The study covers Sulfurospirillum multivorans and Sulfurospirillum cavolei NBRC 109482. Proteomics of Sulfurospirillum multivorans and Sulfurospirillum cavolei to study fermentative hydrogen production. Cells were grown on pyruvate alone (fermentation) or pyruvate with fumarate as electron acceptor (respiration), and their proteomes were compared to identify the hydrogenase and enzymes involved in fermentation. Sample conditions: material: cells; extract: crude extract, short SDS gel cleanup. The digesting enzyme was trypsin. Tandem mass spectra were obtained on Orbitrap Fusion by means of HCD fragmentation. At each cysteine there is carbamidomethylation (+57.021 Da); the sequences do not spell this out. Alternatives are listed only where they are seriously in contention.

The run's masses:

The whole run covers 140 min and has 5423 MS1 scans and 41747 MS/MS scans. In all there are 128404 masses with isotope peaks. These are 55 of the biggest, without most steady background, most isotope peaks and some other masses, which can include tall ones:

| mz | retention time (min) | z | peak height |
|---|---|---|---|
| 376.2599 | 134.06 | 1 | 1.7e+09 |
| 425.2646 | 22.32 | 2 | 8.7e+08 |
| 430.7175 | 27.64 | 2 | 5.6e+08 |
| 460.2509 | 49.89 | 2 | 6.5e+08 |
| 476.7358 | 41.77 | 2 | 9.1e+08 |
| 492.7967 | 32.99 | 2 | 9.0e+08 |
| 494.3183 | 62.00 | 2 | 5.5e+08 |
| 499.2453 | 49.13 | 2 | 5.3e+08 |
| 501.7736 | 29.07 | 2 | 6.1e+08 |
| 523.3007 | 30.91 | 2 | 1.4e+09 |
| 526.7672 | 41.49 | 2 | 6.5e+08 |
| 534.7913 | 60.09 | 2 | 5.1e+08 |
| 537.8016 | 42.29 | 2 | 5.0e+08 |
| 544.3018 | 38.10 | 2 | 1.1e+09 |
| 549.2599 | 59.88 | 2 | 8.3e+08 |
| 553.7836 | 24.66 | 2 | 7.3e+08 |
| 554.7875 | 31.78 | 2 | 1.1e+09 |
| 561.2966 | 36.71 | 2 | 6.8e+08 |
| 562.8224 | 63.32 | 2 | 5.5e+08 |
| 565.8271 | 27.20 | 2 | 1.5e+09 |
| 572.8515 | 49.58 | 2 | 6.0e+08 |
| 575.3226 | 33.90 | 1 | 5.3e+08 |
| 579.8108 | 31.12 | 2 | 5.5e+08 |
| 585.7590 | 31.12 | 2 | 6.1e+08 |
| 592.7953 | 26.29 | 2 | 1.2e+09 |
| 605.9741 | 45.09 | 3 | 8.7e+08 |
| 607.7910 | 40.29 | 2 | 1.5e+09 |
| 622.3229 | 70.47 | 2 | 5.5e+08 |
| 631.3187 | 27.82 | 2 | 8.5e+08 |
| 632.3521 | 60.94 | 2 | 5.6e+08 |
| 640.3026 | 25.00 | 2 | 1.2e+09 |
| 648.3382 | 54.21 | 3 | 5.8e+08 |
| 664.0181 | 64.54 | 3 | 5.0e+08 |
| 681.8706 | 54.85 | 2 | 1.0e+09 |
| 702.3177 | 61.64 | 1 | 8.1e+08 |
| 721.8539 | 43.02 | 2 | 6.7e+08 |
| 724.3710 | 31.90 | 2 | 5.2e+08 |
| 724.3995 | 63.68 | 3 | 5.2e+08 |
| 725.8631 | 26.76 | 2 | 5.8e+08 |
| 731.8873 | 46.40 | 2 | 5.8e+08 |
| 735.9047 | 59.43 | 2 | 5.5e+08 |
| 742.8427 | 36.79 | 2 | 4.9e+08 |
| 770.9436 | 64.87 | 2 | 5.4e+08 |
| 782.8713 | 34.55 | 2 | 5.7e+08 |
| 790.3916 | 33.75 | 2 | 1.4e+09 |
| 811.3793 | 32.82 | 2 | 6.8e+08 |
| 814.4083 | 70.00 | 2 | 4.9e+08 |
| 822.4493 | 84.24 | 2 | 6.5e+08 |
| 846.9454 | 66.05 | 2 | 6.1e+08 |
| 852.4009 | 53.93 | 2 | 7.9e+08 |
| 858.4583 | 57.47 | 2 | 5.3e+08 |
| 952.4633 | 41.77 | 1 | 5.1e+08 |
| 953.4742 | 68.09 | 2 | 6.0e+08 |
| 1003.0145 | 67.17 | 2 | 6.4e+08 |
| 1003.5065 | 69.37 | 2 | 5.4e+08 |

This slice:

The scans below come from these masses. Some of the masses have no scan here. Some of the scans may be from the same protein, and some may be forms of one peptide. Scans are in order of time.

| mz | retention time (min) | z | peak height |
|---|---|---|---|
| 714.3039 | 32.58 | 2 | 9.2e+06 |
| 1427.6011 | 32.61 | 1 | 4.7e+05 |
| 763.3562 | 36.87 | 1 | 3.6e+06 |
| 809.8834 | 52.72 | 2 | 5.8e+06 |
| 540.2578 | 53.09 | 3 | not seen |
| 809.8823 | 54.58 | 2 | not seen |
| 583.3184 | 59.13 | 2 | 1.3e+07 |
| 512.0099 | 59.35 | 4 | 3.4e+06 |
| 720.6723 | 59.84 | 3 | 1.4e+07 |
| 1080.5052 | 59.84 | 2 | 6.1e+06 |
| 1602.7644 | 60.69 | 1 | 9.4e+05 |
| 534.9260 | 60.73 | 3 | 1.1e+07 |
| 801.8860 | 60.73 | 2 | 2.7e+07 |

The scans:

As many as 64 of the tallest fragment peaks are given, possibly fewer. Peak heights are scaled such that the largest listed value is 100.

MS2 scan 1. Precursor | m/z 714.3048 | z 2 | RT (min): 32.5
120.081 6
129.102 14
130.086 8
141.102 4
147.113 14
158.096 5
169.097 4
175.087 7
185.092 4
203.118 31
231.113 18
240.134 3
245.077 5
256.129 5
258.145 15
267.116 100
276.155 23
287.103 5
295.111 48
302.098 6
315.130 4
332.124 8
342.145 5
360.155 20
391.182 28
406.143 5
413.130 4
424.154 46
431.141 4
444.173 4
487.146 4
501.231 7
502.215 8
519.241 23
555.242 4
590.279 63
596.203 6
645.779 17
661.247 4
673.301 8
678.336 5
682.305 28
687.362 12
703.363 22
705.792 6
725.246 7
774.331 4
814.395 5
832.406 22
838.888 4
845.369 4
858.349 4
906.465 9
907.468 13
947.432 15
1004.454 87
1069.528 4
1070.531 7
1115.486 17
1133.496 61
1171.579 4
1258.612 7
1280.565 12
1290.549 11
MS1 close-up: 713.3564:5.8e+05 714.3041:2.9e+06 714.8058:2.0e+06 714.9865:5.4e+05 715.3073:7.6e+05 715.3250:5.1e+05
Candidate: M[Oxidation]FEGDEIAQDEK
Conf.: near certain, 99%
From: Hydrogenase-4 component G, large subunit (hyfG, A0AA86ANG5)
Identified fragments: 267.116 -> a2; 1004.454 -> y9; 590.279 -> y5; 1133.496 -> y10; 295.111 -> b2; 424.154 -> b3; 391.182 -> y3; 682.305 -> parent-CH4SO++; 519.241 -> y4; 276.155 -> y2; 703.363 -> y6; 832.406 -> y7; 360.155 -> b3-CH4SO; 231.113 -> b2-CH4SO; 1115.486 -> y10-H2O; 947.432 -> y8; 258.145 -> y2-H2O; 129.102 -> y1-H2O; 147.113 -> y1; 1280.565 -> y11; 502.215 -> y4-NH3; 130.086 -> y1-NH3; 725.246 -> b6; 501.231 -> y4-H2O; 120.081 -> imm. F; 302.098 -> int. EGD; 705.792 -> parent-NH3++; 596.203 -> b5; 406.143 -> b3-H2O; 814.395 -> y7-H2O; 245.077 -> int. DE; 774.331 -> b7-CH4SO; 431.141 -> int. EGDE; 661.247 -> b6-CH4SO; 315.130 -> int. AQD; 845.369 -> b8-CH4SO; 444.173 -> int. AQDE

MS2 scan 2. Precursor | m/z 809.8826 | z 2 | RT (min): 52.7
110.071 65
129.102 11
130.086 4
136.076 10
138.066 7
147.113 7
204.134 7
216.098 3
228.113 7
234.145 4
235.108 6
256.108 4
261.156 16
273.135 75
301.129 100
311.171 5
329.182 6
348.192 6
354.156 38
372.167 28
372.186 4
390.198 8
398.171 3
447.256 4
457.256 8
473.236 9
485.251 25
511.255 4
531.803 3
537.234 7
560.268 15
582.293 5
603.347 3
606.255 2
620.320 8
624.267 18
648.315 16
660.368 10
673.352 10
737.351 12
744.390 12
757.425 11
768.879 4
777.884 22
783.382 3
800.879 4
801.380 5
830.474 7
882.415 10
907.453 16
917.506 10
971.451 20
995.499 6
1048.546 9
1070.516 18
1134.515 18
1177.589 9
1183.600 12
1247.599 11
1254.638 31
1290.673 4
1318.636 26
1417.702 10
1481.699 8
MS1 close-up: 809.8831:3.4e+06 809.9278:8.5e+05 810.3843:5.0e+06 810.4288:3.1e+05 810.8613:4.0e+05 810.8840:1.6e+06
Candidate: HYALYYALSM[Oxidation]EGGK
Conf.: near certain, 99%
From: Hydrogenase-4 component G, large subunit (hyfG, A0AA86ANG5)
Identified fragments: 301.129 -> b2; 273.135 -> a2; 110.071 -> imm. H; 354.156 -> b3-H2O; 1254.638 -> y12-CH4SO; 372.167 -> b3; 1318.636 -> y12; 485.251 -> b4; 777.884 -> parent-CH4SO++; 971.451 -> y9; 624.267 -> y6; 1134.515 -> y10; 1070.516 -> y10-CH4SO; 261.156 -> y3; 907.453 -> y9-CH4SO; 648.315 -> b5; 560.268 -> y6-CH4SO; 744.390 -> y8-CH4SO; 737.351 -> y7; 1183.600 -> y11-CH4SO; 1247.599 -> y11; 129.102 -> y1-H2O; 882.415 -> b7; 1417.702 -> y13-CH4SO; 673.352 -> y7-CH4SO; 136.076 -> imm. Y; 473.236 -> y5-CH4SO; 390.198 -> y4; 1481.699 -> y13; 620.320 -> a5; 457.256 -> a4; 147.113 -> y1; 204.134 -> y2; 537.234 -> y5; 995.499 -> b8; 235.108 -> int. YA; 348.192 -> int. YAL; 801.380 -> parent-H2O++ iso1; 372.186 -> y4-H2O; 511.255 -> int. YALY; 800.879 -> parent-H2O++; 130.086 -> y1-NH3; 398.171 -> int. YYA; 606.255 -> y6-H2O
Likely interfering peptide: LSQLEMSGIGGVNVSK [z=2] - 234.145 -> y2; 329.182 -> b3; 447.256 -> y4; 603.347 -> y6; 660.368 -> y7; 830.474 -> y9; 917.506 -> y10; 1048.546 -> y11; 1177.589 -> y12; 1290.673 -> y13

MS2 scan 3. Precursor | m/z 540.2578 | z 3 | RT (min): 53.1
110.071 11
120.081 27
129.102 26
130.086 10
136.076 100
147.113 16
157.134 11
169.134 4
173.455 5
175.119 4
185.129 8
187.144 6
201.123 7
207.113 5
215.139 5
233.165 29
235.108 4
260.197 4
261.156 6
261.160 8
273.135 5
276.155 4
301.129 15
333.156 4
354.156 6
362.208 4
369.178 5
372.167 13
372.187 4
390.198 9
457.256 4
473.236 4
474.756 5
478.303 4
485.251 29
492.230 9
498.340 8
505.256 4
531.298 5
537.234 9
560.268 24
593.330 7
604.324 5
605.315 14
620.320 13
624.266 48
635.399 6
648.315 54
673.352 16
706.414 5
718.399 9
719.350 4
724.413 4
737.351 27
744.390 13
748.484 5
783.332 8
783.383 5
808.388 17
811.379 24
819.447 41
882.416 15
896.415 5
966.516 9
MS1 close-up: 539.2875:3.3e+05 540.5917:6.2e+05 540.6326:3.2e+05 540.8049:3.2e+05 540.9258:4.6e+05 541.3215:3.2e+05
The same neutral mass as scan 2, in a different charge state and at about the same time. Recurring here: that scan's b5, b7, y1, y3, y4, y5, y6 and y7.
Candidate: HYALYYALSM[Oxidation]EGGK
Conf.: near certain, 99%
From: Hydrogenase-4 component G, large subunit (hyfG, A0AA86ANG5)
Identified fragments: 136.076 -> imm. Y; 648.315 -> b5; 624.266 -> y6; 485.251 -> b4; 737.351 -> y7; 129.102 -> y1-H2O; 560.268 -> y6-CH4SO; 811.379 -> b6; 808.388 -> y8; 147.113 -> y1; 673.352 -> y7-CH4SO; 882.416 -> b7; 301.129 -> b2; 620.320 -> a5; 744.390 -> y8-CH4SO; 372.167 -> b3; 157.134 -> int. AL-CO; 110.071 -> imm. H; 130.086 -> y1-NH3; 537.234 -> y5; 390.198 -> y4; 185.129 -> int. AL; 201.123 -> int. LS; 354.156 -> b3-H2O; 261.156 -> y3; 207.113 -> int. YA-CO; 369.178 -> y7++; 273.135 -> a2; 783.383 -> a6; 372.187 -> y4-H2O; 473.236 -> y5-CH4SO; 235.108 -> int. YA; 457.256 -> a4

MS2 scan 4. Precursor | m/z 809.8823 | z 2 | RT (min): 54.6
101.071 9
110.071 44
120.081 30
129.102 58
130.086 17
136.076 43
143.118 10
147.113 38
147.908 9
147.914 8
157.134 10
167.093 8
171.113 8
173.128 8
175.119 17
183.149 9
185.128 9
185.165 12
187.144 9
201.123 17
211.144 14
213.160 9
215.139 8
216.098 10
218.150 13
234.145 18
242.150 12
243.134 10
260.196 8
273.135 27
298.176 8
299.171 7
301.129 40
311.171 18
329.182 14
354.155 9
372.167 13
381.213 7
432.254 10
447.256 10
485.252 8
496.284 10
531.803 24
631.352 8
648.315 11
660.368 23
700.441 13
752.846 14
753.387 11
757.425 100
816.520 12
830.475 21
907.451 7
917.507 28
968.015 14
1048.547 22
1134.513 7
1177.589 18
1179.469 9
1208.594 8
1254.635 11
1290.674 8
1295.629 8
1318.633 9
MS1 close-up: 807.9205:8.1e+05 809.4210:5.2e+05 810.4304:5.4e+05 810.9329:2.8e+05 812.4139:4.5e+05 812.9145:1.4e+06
The same precursor as scan 2, but 2 min later. The peaks in common include that scan's b2, b3, b4, b5, y1, y10 and y12.
Candidate: HYALYYALSM[Oxidation]EGGK
Conf.: very likely, 90%
From: Hydrogenase-4 component G, large subunit (hyfG, A0AA86ANG5)
Identified fragments: 129.102 -> y1-H2O; 110.071 -> imm. H; 136.076 -> imm. Y; 301.129 -> b2; 147.113 -> y1; 273.135 -> a2; 130.086 -> y1-NH3; 372.167 -> b3; 1254.635 -> y12-CH4SO; 648.315 -> b5; 354.155 -> b3-H2O; 1318.633 -> y12; 485.252 -> b4; 1134.513 -> y10; 907.451 -> y9-CH4SO

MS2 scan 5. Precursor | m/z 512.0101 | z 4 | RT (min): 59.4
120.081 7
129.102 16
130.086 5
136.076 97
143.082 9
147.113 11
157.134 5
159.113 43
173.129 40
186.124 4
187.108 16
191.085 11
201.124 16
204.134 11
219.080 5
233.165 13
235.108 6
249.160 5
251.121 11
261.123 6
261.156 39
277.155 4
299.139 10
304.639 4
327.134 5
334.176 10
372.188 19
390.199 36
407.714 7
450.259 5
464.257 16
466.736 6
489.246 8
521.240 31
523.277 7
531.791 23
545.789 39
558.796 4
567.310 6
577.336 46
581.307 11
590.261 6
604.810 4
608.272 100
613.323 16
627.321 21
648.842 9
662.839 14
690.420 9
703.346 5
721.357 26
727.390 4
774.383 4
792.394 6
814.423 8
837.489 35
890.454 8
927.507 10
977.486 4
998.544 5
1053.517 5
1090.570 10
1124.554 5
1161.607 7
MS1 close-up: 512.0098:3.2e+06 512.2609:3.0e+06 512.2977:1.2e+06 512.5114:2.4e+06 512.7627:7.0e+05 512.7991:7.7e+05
Compared with scan 3, the neutral mass is about 426.26 Da heavier. The peaks in common include that scan's y1, y3 and y4.
Candidate: SINKHYALYYALSMEGGK
Conf.: near certain, 99%
From: Hydrogenase-4 component G, large subunit (hyfG, A0AA86ANG5)
Identified fragments: 608.272 -> y6; 136.076 -> imm. Y; 173.129 -> a2; 545.789 -> b9++; 261.156 -> y3; 390.199 -> y4; 521.240 -> y5; 721.357 -> y7; 627.321 -> b10++; 372.188 -> y4-H2O; 187.108 -> y2-NH3; 129.102 -> y1-H2O; 201.124 -> b2; 464.257 -> b8++; 662.839 -> b11++; 147.113 -> y1; 191.085 -> int. SM-CO; 204.134 -> y2; 299.139 -> int. YY-CO; 1090.570 -> b9; 927.507 -> b8; 814.423 -> b7; 407.714 -> b7++; 792.394 -> y8; 261.123 -> y5++; 590.261 -> y6-H2O; 235.108 -> int. YA; 219.080 -> int. SM; 327.134 -> int. YY; 249.160 -> int. LY-CO; 130.086 -> y1-NH3; 703.346 -> y7-H2O; 304.639 -> y6++; 774.383 -> y8-H2O; 186.124 -> y2-H2O; 277.155 -> int. LY

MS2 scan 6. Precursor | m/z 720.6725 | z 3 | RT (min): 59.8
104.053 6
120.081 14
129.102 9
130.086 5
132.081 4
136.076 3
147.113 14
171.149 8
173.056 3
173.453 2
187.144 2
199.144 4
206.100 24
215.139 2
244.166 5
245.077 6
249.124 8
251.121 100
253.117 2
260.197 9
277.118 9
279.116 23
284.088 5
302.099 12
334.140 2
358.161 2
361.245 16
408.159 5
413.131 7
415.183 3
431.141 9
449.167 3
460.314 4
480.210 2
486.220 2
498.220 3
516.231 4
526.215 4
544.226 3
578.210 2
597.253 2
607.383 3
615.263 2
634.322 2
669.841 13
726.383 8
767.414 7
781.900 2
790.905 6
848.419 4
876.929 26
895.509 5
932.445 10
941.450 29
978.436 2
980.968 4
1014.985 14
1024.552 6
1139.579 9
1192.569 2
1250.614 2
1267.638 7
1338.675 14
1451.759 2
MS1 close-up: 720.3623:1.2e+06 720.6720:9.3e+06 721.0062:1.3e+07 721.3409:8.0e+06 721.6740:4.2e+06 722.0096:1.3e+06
Candidate: MFEGDEIAQDEKCFVTIK
Conf.: near certain, 99%
From: Hydrogenase-4 component G, large subunit (hyfG, A0AA86ANG5)
Identified fragments: 251.121 -> a2; 941.450 -> y16++; 876.929 -> y15++; 279.116 -> b2; 361.245 -> y3; 1338.675 -> y11; 120.081 -> imm. F; 147.113 -> y1; 1014.985 -> y17++; 669.841 -> y11++; 302.099 -> int. EGD; 932.445 -> y16-H2O++; 1139.579 -> y9; 277.118 -> int. FE; 129.102 -> y1-H2O; 260.197 -> y2; 431.141 -> int. EGDE; 249.124 -> int. FE-CO; 726.383 -> y12++; 767.414 -> y6; 1267.638 -> y10; 790.905 -> y13++; 1024.552 -> y8; 245.077 -> int. DE; 104.053 -> imm. M; 284.088 -> int. EGD-H2O; 130.086 -> y1-NH3; 408.159 -> b3; 895.509 -> y7; 848.419 -> y14++; 460.314 -> y4; 607.383 -> y5; 415.183 -> int. GDEI; 173.056 -> int. GD; 449.167 -> int. FEGD; 1250.614 -> y10-NH3; 215.139 -> int. TI; 358.161 -> int. DEI; 634.322 -> y10++; 187.144 -> int. TI-CO; 781.900 -> y13-H2O++; 1451.759 -> y12; 334.140 -> int. FEG

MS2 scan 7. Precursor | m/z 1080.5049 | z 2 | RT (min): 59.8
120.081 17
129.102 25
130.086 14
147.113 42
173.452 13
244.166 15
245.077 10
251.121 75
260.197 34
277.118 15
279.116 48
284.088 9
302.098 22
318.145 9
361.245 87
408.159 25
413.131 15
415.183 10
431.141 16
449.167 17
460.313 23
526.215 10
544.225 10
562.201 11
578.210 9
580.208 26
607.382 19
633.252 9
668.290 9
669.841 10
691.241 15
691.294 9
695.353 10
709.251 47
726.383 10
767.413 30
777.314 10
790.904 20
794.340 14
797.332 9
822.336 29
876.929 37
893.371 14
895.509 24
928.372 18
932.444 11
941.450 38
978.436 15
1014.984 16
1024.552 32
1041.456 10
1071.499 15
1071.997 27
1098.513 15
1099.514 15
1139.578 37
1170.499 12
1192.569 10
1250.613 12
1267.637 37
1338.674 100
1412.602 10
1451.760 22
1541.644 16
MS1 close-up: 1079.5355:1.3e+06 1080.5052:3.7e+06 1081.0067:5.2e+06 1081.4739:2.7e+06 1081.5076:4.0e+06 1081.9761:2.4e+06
The same neutral mass as scan 6, at another charge and at about the same time. Shared peaks include that scan's y11, y11++, y12, y12++, y13++, y15++, y16++ and y17++.
Candidate: MFEGDEIAQDEKCFVTIK
Conf.: near certain, 99%
From: Hydrogenase-4 component G, large subunit (hyfG, A0AA86ANG5)
Identified fragments: 1338.674 -> y11; 361.245 -> y3; 251.121 -> a2; 279.116 -> b2; 709.251 -> b6; 147.113 -> y1; 941.450 -> y16++; 1139.578 -> y9; 1267.637 -> y10; 876.929 -> y15++; 260.197 -> y2; 1024.552 -> y8; 767.413 -> y6; 822.336 -> b7; 1071.997 -> parent-NH3++; 580.208 -> b5; 408.159 -> b3; 129.102 -> y1-H2O; 895.509 -> y7; 460.313 -> y4; 302.098 -> int. EGD; 1451.760 -> y12; 790.904 -> y13++; 607.382 -> y5; 449.167 -> int. FEGD; 120.081 -> imm. F; 1014.984 -> y17++; 431.141 -> int. EGDE; 1071.499 -> parent-H2O++; 277.118 -> int. FE; 691.241 -> b6-H2O; 794.340 -> a7; 893.371 -> b8; 130.086 -> y1-NH3; 1250.613 -> y10-NH3; 932.444 -> y16-H2O++; 562.201 -> b5-H2O; 669.841 -> y11++; 777.314 -> b13++; 726.383 -> y12++; 245.077 -> int. DE; 415.183 -> int. GDEI; 284.088 -> int. EGD-H2O
Likely interfering peptide: FTSWVENQEIMEDNYEK [z=2] - 668.290 -> y5; 797.332 -> y6; 928.372 -> y7; 1041.456 -> y8; 1170.499 -> y9; 1412.602 -> y11; 1541.644 -> y12

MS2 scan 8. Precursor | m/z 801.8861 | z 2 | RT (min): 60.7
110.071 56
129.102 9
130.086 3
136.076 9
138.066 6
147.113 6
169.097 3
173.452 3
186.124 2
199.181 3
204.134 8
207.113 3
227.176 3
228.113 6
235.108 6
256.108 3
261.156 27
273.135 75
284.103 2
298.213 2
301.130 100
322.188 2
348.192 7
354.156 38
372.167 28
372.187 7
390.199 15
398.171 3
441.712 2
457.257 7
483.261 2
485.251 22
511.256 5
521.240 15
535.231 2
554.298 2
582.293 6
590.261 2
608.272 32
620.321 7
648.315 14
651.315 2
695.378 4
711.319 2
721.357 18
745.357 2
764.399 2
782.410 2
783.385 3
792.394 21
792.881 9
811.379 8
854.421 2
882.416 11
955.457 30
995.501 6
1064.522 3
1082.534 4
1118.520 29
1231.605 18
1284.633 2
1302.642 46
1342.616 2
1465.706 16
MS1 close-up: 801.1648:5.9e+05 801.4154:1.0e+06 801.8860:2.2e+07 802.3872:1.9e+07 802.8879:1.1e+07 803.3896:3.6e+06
Against scan 4, this peptide measures about 15.99 Da lighter. Recurring here: that scan's b2, b3, b4, b5 and y1. Moved by the same mass: scan 4's y10 to 1118.520, y12 to 1302.642.
Candidate: HYALYYALSMEGGK
Conf.: near certain, 99%
From: Hydrogenase-4 component G, large subunit (hyfG, A0AA86ANG5)
Identified fragments: 301.130 -> b2; 273.135 -> a2; 110.071 -> imm. H; 1302.642 -> y12; 354.156 -> b3-H2O; 608.272 -> y6; 955.457 -> y9; 1118.520 -> y10; 372.167 -> b3; 261.156 -> y3; 485.251 -> b4; 792.394 -> y8; 721.357 -> y7; 1231.605 -> y11; 1465.706 -> y13; 521.240 -> y5; 390.199 -> y4; 648.315 -> b5; 882.416 -> b7; 136.076 -> imm. Y; 129.102 -> y1-H2O; 792.881 -> parent-H2O++; 811.379 -> b6; 204.134 -> y2; 620.321 -> a5; 348.192 -> int. YAL; 372.187 -> y4-H2O; 457.257 -> a4; 235.108 -> int. YA; 147.113 -> y1; 995.501 -> b8; 511.256 -> int. YALY; 1082.534 -> b9; 398.171 -> int. YYA; 1064.522 -> b9-H2O; 130.086 -> y1-NH3; 207.113 -> int. YA-CO; 783.385 -> a6; 1342.616 -> b11; 590.261 -> y6-H2O; 1284.633 -> y12-H2O; 186.124 -> y2-H2O; 854.421 -> a7; 441.712 -> b7++

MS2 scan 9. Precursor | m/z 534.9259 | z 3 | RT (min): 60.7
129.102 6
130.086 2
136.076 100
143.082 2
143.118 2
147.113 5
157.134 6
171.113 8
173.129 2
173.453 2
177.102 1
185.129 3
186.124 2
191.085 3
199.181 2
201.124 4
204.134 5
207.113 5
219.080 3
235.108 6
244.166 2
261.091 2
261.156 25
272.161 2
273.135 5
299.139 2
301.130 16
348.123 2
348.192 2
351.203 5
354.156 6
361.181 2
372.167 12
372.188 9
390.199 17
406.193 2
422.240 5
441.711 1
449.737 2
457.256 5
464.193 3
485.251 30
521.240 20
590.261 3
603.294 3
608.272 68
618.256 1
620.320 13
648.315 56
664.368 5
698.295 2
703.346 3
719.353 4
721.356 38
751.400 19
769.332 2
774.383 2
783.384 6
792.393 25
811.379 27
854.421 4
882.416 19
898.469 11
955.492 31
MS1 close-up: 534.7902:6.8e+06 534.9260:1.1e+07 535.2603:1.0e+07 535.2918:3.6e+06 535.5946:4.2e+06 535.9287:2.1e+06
Same neutral mass as scan 8, in a different charge state and at about the same time. The peaks in common include scan 8's y1, y2, y3, y4, y5, y6, y7 and y8.
Candidate: HYALYYALSMEGGK
Conf.: near certain, 99%
From: Hydrogenase-4 component G, large subunit (hyfG, A0AA86ANG5)
Identified fragments: 136.076 -> imm. Y; 608.272 -> y6; 648.315 -> b5; 721.356 -> y7; 485.251 -> b4; 811.379 -> b6; 261.156 -> y3; 792.393 -> y8; 521.240 -> y5; 882.416 -> b7; 390.199 -> y4; 301.130 -> b2; 620.320 -> a5; 372.167 -> b3; 372.188 -> y4-H2O; 129.102 -> y1-H2O; 783.384 -> a6; 354.156 -> b3-H2O; 157.134 -> int. AL-CO; 235.108 -> int. YA; 207.113 -> int. YA-CO; 204.134 -> y2; 147.113 -> y1; 273.135 -> a2; 457.256 -> a4; 201.124 -> int. LS; 854.421 -> a7; 191.085 -> int. SM-CO; 185.129 -> int. AL; 703.346 -> y7-H2O; 219.080 -> int. SM; 590.261 -> y6-H2O; 348.192 -> int. YAL; 130.086 -> y1-NH3; 774.383 -> y8-H2O; 406.193 -> b6++; 173.129 -> int. LS-CO; 348.123 -> int. SME; 186.124 -> y2-H2O; 272.161 -> int. ALS; 361.181 -> y7++; 261.091 -> int. ME; 441.711 -> b7++

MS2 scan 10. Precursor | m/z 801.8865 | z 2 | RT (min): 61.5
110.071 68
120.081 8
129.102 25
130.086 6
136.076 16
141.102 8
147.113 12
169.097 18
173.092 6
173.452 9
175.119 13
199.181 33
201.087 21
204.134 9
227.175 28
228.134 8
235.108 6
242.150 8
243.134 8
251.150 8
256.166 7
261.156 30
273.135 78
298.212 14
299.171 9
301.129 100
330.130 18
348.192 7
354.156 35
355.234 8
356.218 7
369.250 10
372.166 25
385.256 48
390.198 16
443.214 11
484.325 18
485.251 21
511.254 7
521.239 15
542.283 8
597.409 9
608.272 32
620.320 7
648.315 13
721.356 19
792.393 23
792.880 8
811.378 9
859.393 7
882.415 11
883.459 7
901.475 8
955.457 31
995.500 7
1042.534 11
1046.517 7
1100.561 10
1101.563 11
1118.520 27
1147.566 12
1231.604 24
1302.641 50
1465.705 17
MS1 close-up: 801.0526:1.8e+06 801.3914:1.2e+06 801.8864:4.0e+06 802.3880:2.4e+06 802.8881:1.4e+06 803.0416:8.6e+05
The same precursor as scan 8. Shared peaks include that scan's y6, y7, y8, y9, y10, y11, y12 and y13.
Candidate: HYALYYALSMEGGK
Conf.: near certain, 99%
From: Hydrogenase-4 component G, large subunit (hyfG, A0AA86ANG5)
Identified fragments: 301.129 -> b2; 273.135 -> a2; 110.071 -> imm. H; 1302.641 -> y12; 354.156 -> b3-H2O; 608.272 -> y6; 955.457 -> y9; 261.156 -> y3; 1118.520 -> y10; 129.102 -> y1-H2O; 372.166 -> b3; 1231.604 -> y11; 792.393 -> y8; 485.251 -> b4; 721.356 -> y7; 1465.705 -> y13; 390.198 -> y4; 136.076 -> imm. Y; 521.239 -> y5; 648.315 -> b5; 147.113 -> y1; 882.415 -> b7; 811.378 -> b6; 204.134 -> y2; 792.880 -> parent-H2O++; 620.320 -> a5; 511.254 -> int. YALY; 348.192 -> int. YAL; 995.500 -> b8; 235.108 -> int. YA; 130.086 -> y1-NH3

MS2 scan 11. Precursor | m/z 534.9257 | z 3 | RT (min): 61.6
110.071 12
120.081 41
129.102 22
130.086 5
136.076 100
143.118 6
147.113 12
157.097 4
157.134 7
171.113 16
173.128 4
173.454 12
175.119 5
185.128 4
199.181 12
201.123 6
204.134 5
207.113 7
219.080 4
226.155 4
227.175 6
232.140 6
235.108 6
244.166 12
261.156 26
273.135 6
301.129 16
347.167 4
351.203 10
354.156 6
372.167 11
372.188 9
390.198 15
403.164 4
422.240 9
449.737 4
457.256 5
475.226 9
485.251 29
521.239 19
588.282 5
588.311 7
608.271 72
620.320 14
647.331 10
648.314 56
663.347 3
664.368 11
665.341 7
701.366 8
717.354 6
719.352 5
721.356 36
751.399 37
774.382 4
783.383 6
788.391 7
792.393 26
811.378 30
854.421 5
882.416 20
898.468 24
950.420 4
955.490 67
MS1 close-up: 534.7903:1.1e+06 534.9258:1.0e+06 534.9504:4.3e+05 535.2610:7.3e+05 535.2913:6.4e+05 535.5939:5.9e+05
Same precursor as scan 9. Shared peaks include that scan's y1, y2, y3, y4, y5, y6, y7 and y8.
Candidate: HYALYYALSMEGGK
Conf.: near certain, 99%
From: Hydrogenase-4 component G, large subunit (hyfG, A0AA86ANG5)
Identified fragments: 136.076 -> imm. Y; 608.271 -> y6; 648.314 -> b5; 721.356 -> y7; 811.378 -> b6; 485.251 -> b4; 792.393 -> y8; 261.156 -> y3; 129.102 -> y1-H2O; 882.416 -> b7; 521.239 -> y5; 301.129 -> b2; 390.198 -> y4; 620.320 -> a5; 147.113 -> y1; 110.071 -> imm. H; 372.167 -> b3; 372.188 -> y4-H2O; 157.134 -> int. AL-CO; 207.113 -> int. YA-CO; 235.108 -> int. YA; 273.135 -> a2; 354.156 -> b3-H2O; 201.123 -> int. LS; 783.383 -> a6; 130.086 -> y1-NH3; 204.134 -> y2; 457.256 -> a4; 854.421 -> a7; 185.128 -> int. AL; 219.080 -> int. SM; 774.382 -> y8-H2O; 173.128 -> int. LS-CO

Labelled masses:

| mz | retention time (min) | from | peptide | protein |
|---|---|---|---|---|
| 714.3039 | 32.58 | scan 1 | M[Oxidation]FEGDEIAQDEK | hyfG |
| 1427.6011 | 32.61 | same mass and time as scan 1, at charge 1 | M[Oxidation]FEGDEIAQDEK | hyfG |
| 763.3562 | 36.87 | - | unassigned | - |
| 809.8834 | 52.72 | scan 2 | HYALYYALSM[Oxidation]EGGK | hyfG |
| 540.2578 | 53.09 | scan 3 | HYALYYALSM[Oxidation]EGGK | hyfG |
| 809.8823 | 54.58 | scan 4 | HYALYYALSM[Oxidation]EGGK | hyfG |
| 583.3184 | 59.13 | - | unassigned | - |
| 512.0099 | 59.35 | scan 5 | SINKHYALYYALSMEGGK | hyfG |
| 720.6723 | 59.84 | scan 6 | MFEGDEIAQDEKCFVTIK | hyfG |
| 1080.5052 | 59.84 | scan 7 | MFEGDEIAQDEKCFVTIK | hyfG |
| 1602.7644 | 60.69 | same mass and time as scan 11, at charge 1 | HYALYYALSMEGGK | hyfG |
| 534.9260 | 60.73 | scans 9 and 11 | HYALYYALSMEGGK | hyfG |
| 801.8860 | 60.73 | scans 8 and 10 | HYALYYALSMEGGK | hyfG |

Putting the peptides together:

- Scans 1, 2, 3, 4, 5, 6, 7, 8, 9, 10 and 11: 4 peptides of Hydrogenase-4 component G, large subunit (hyfG, A0AA86ANG5). These scans cover residues 61-96 of its 579 residues.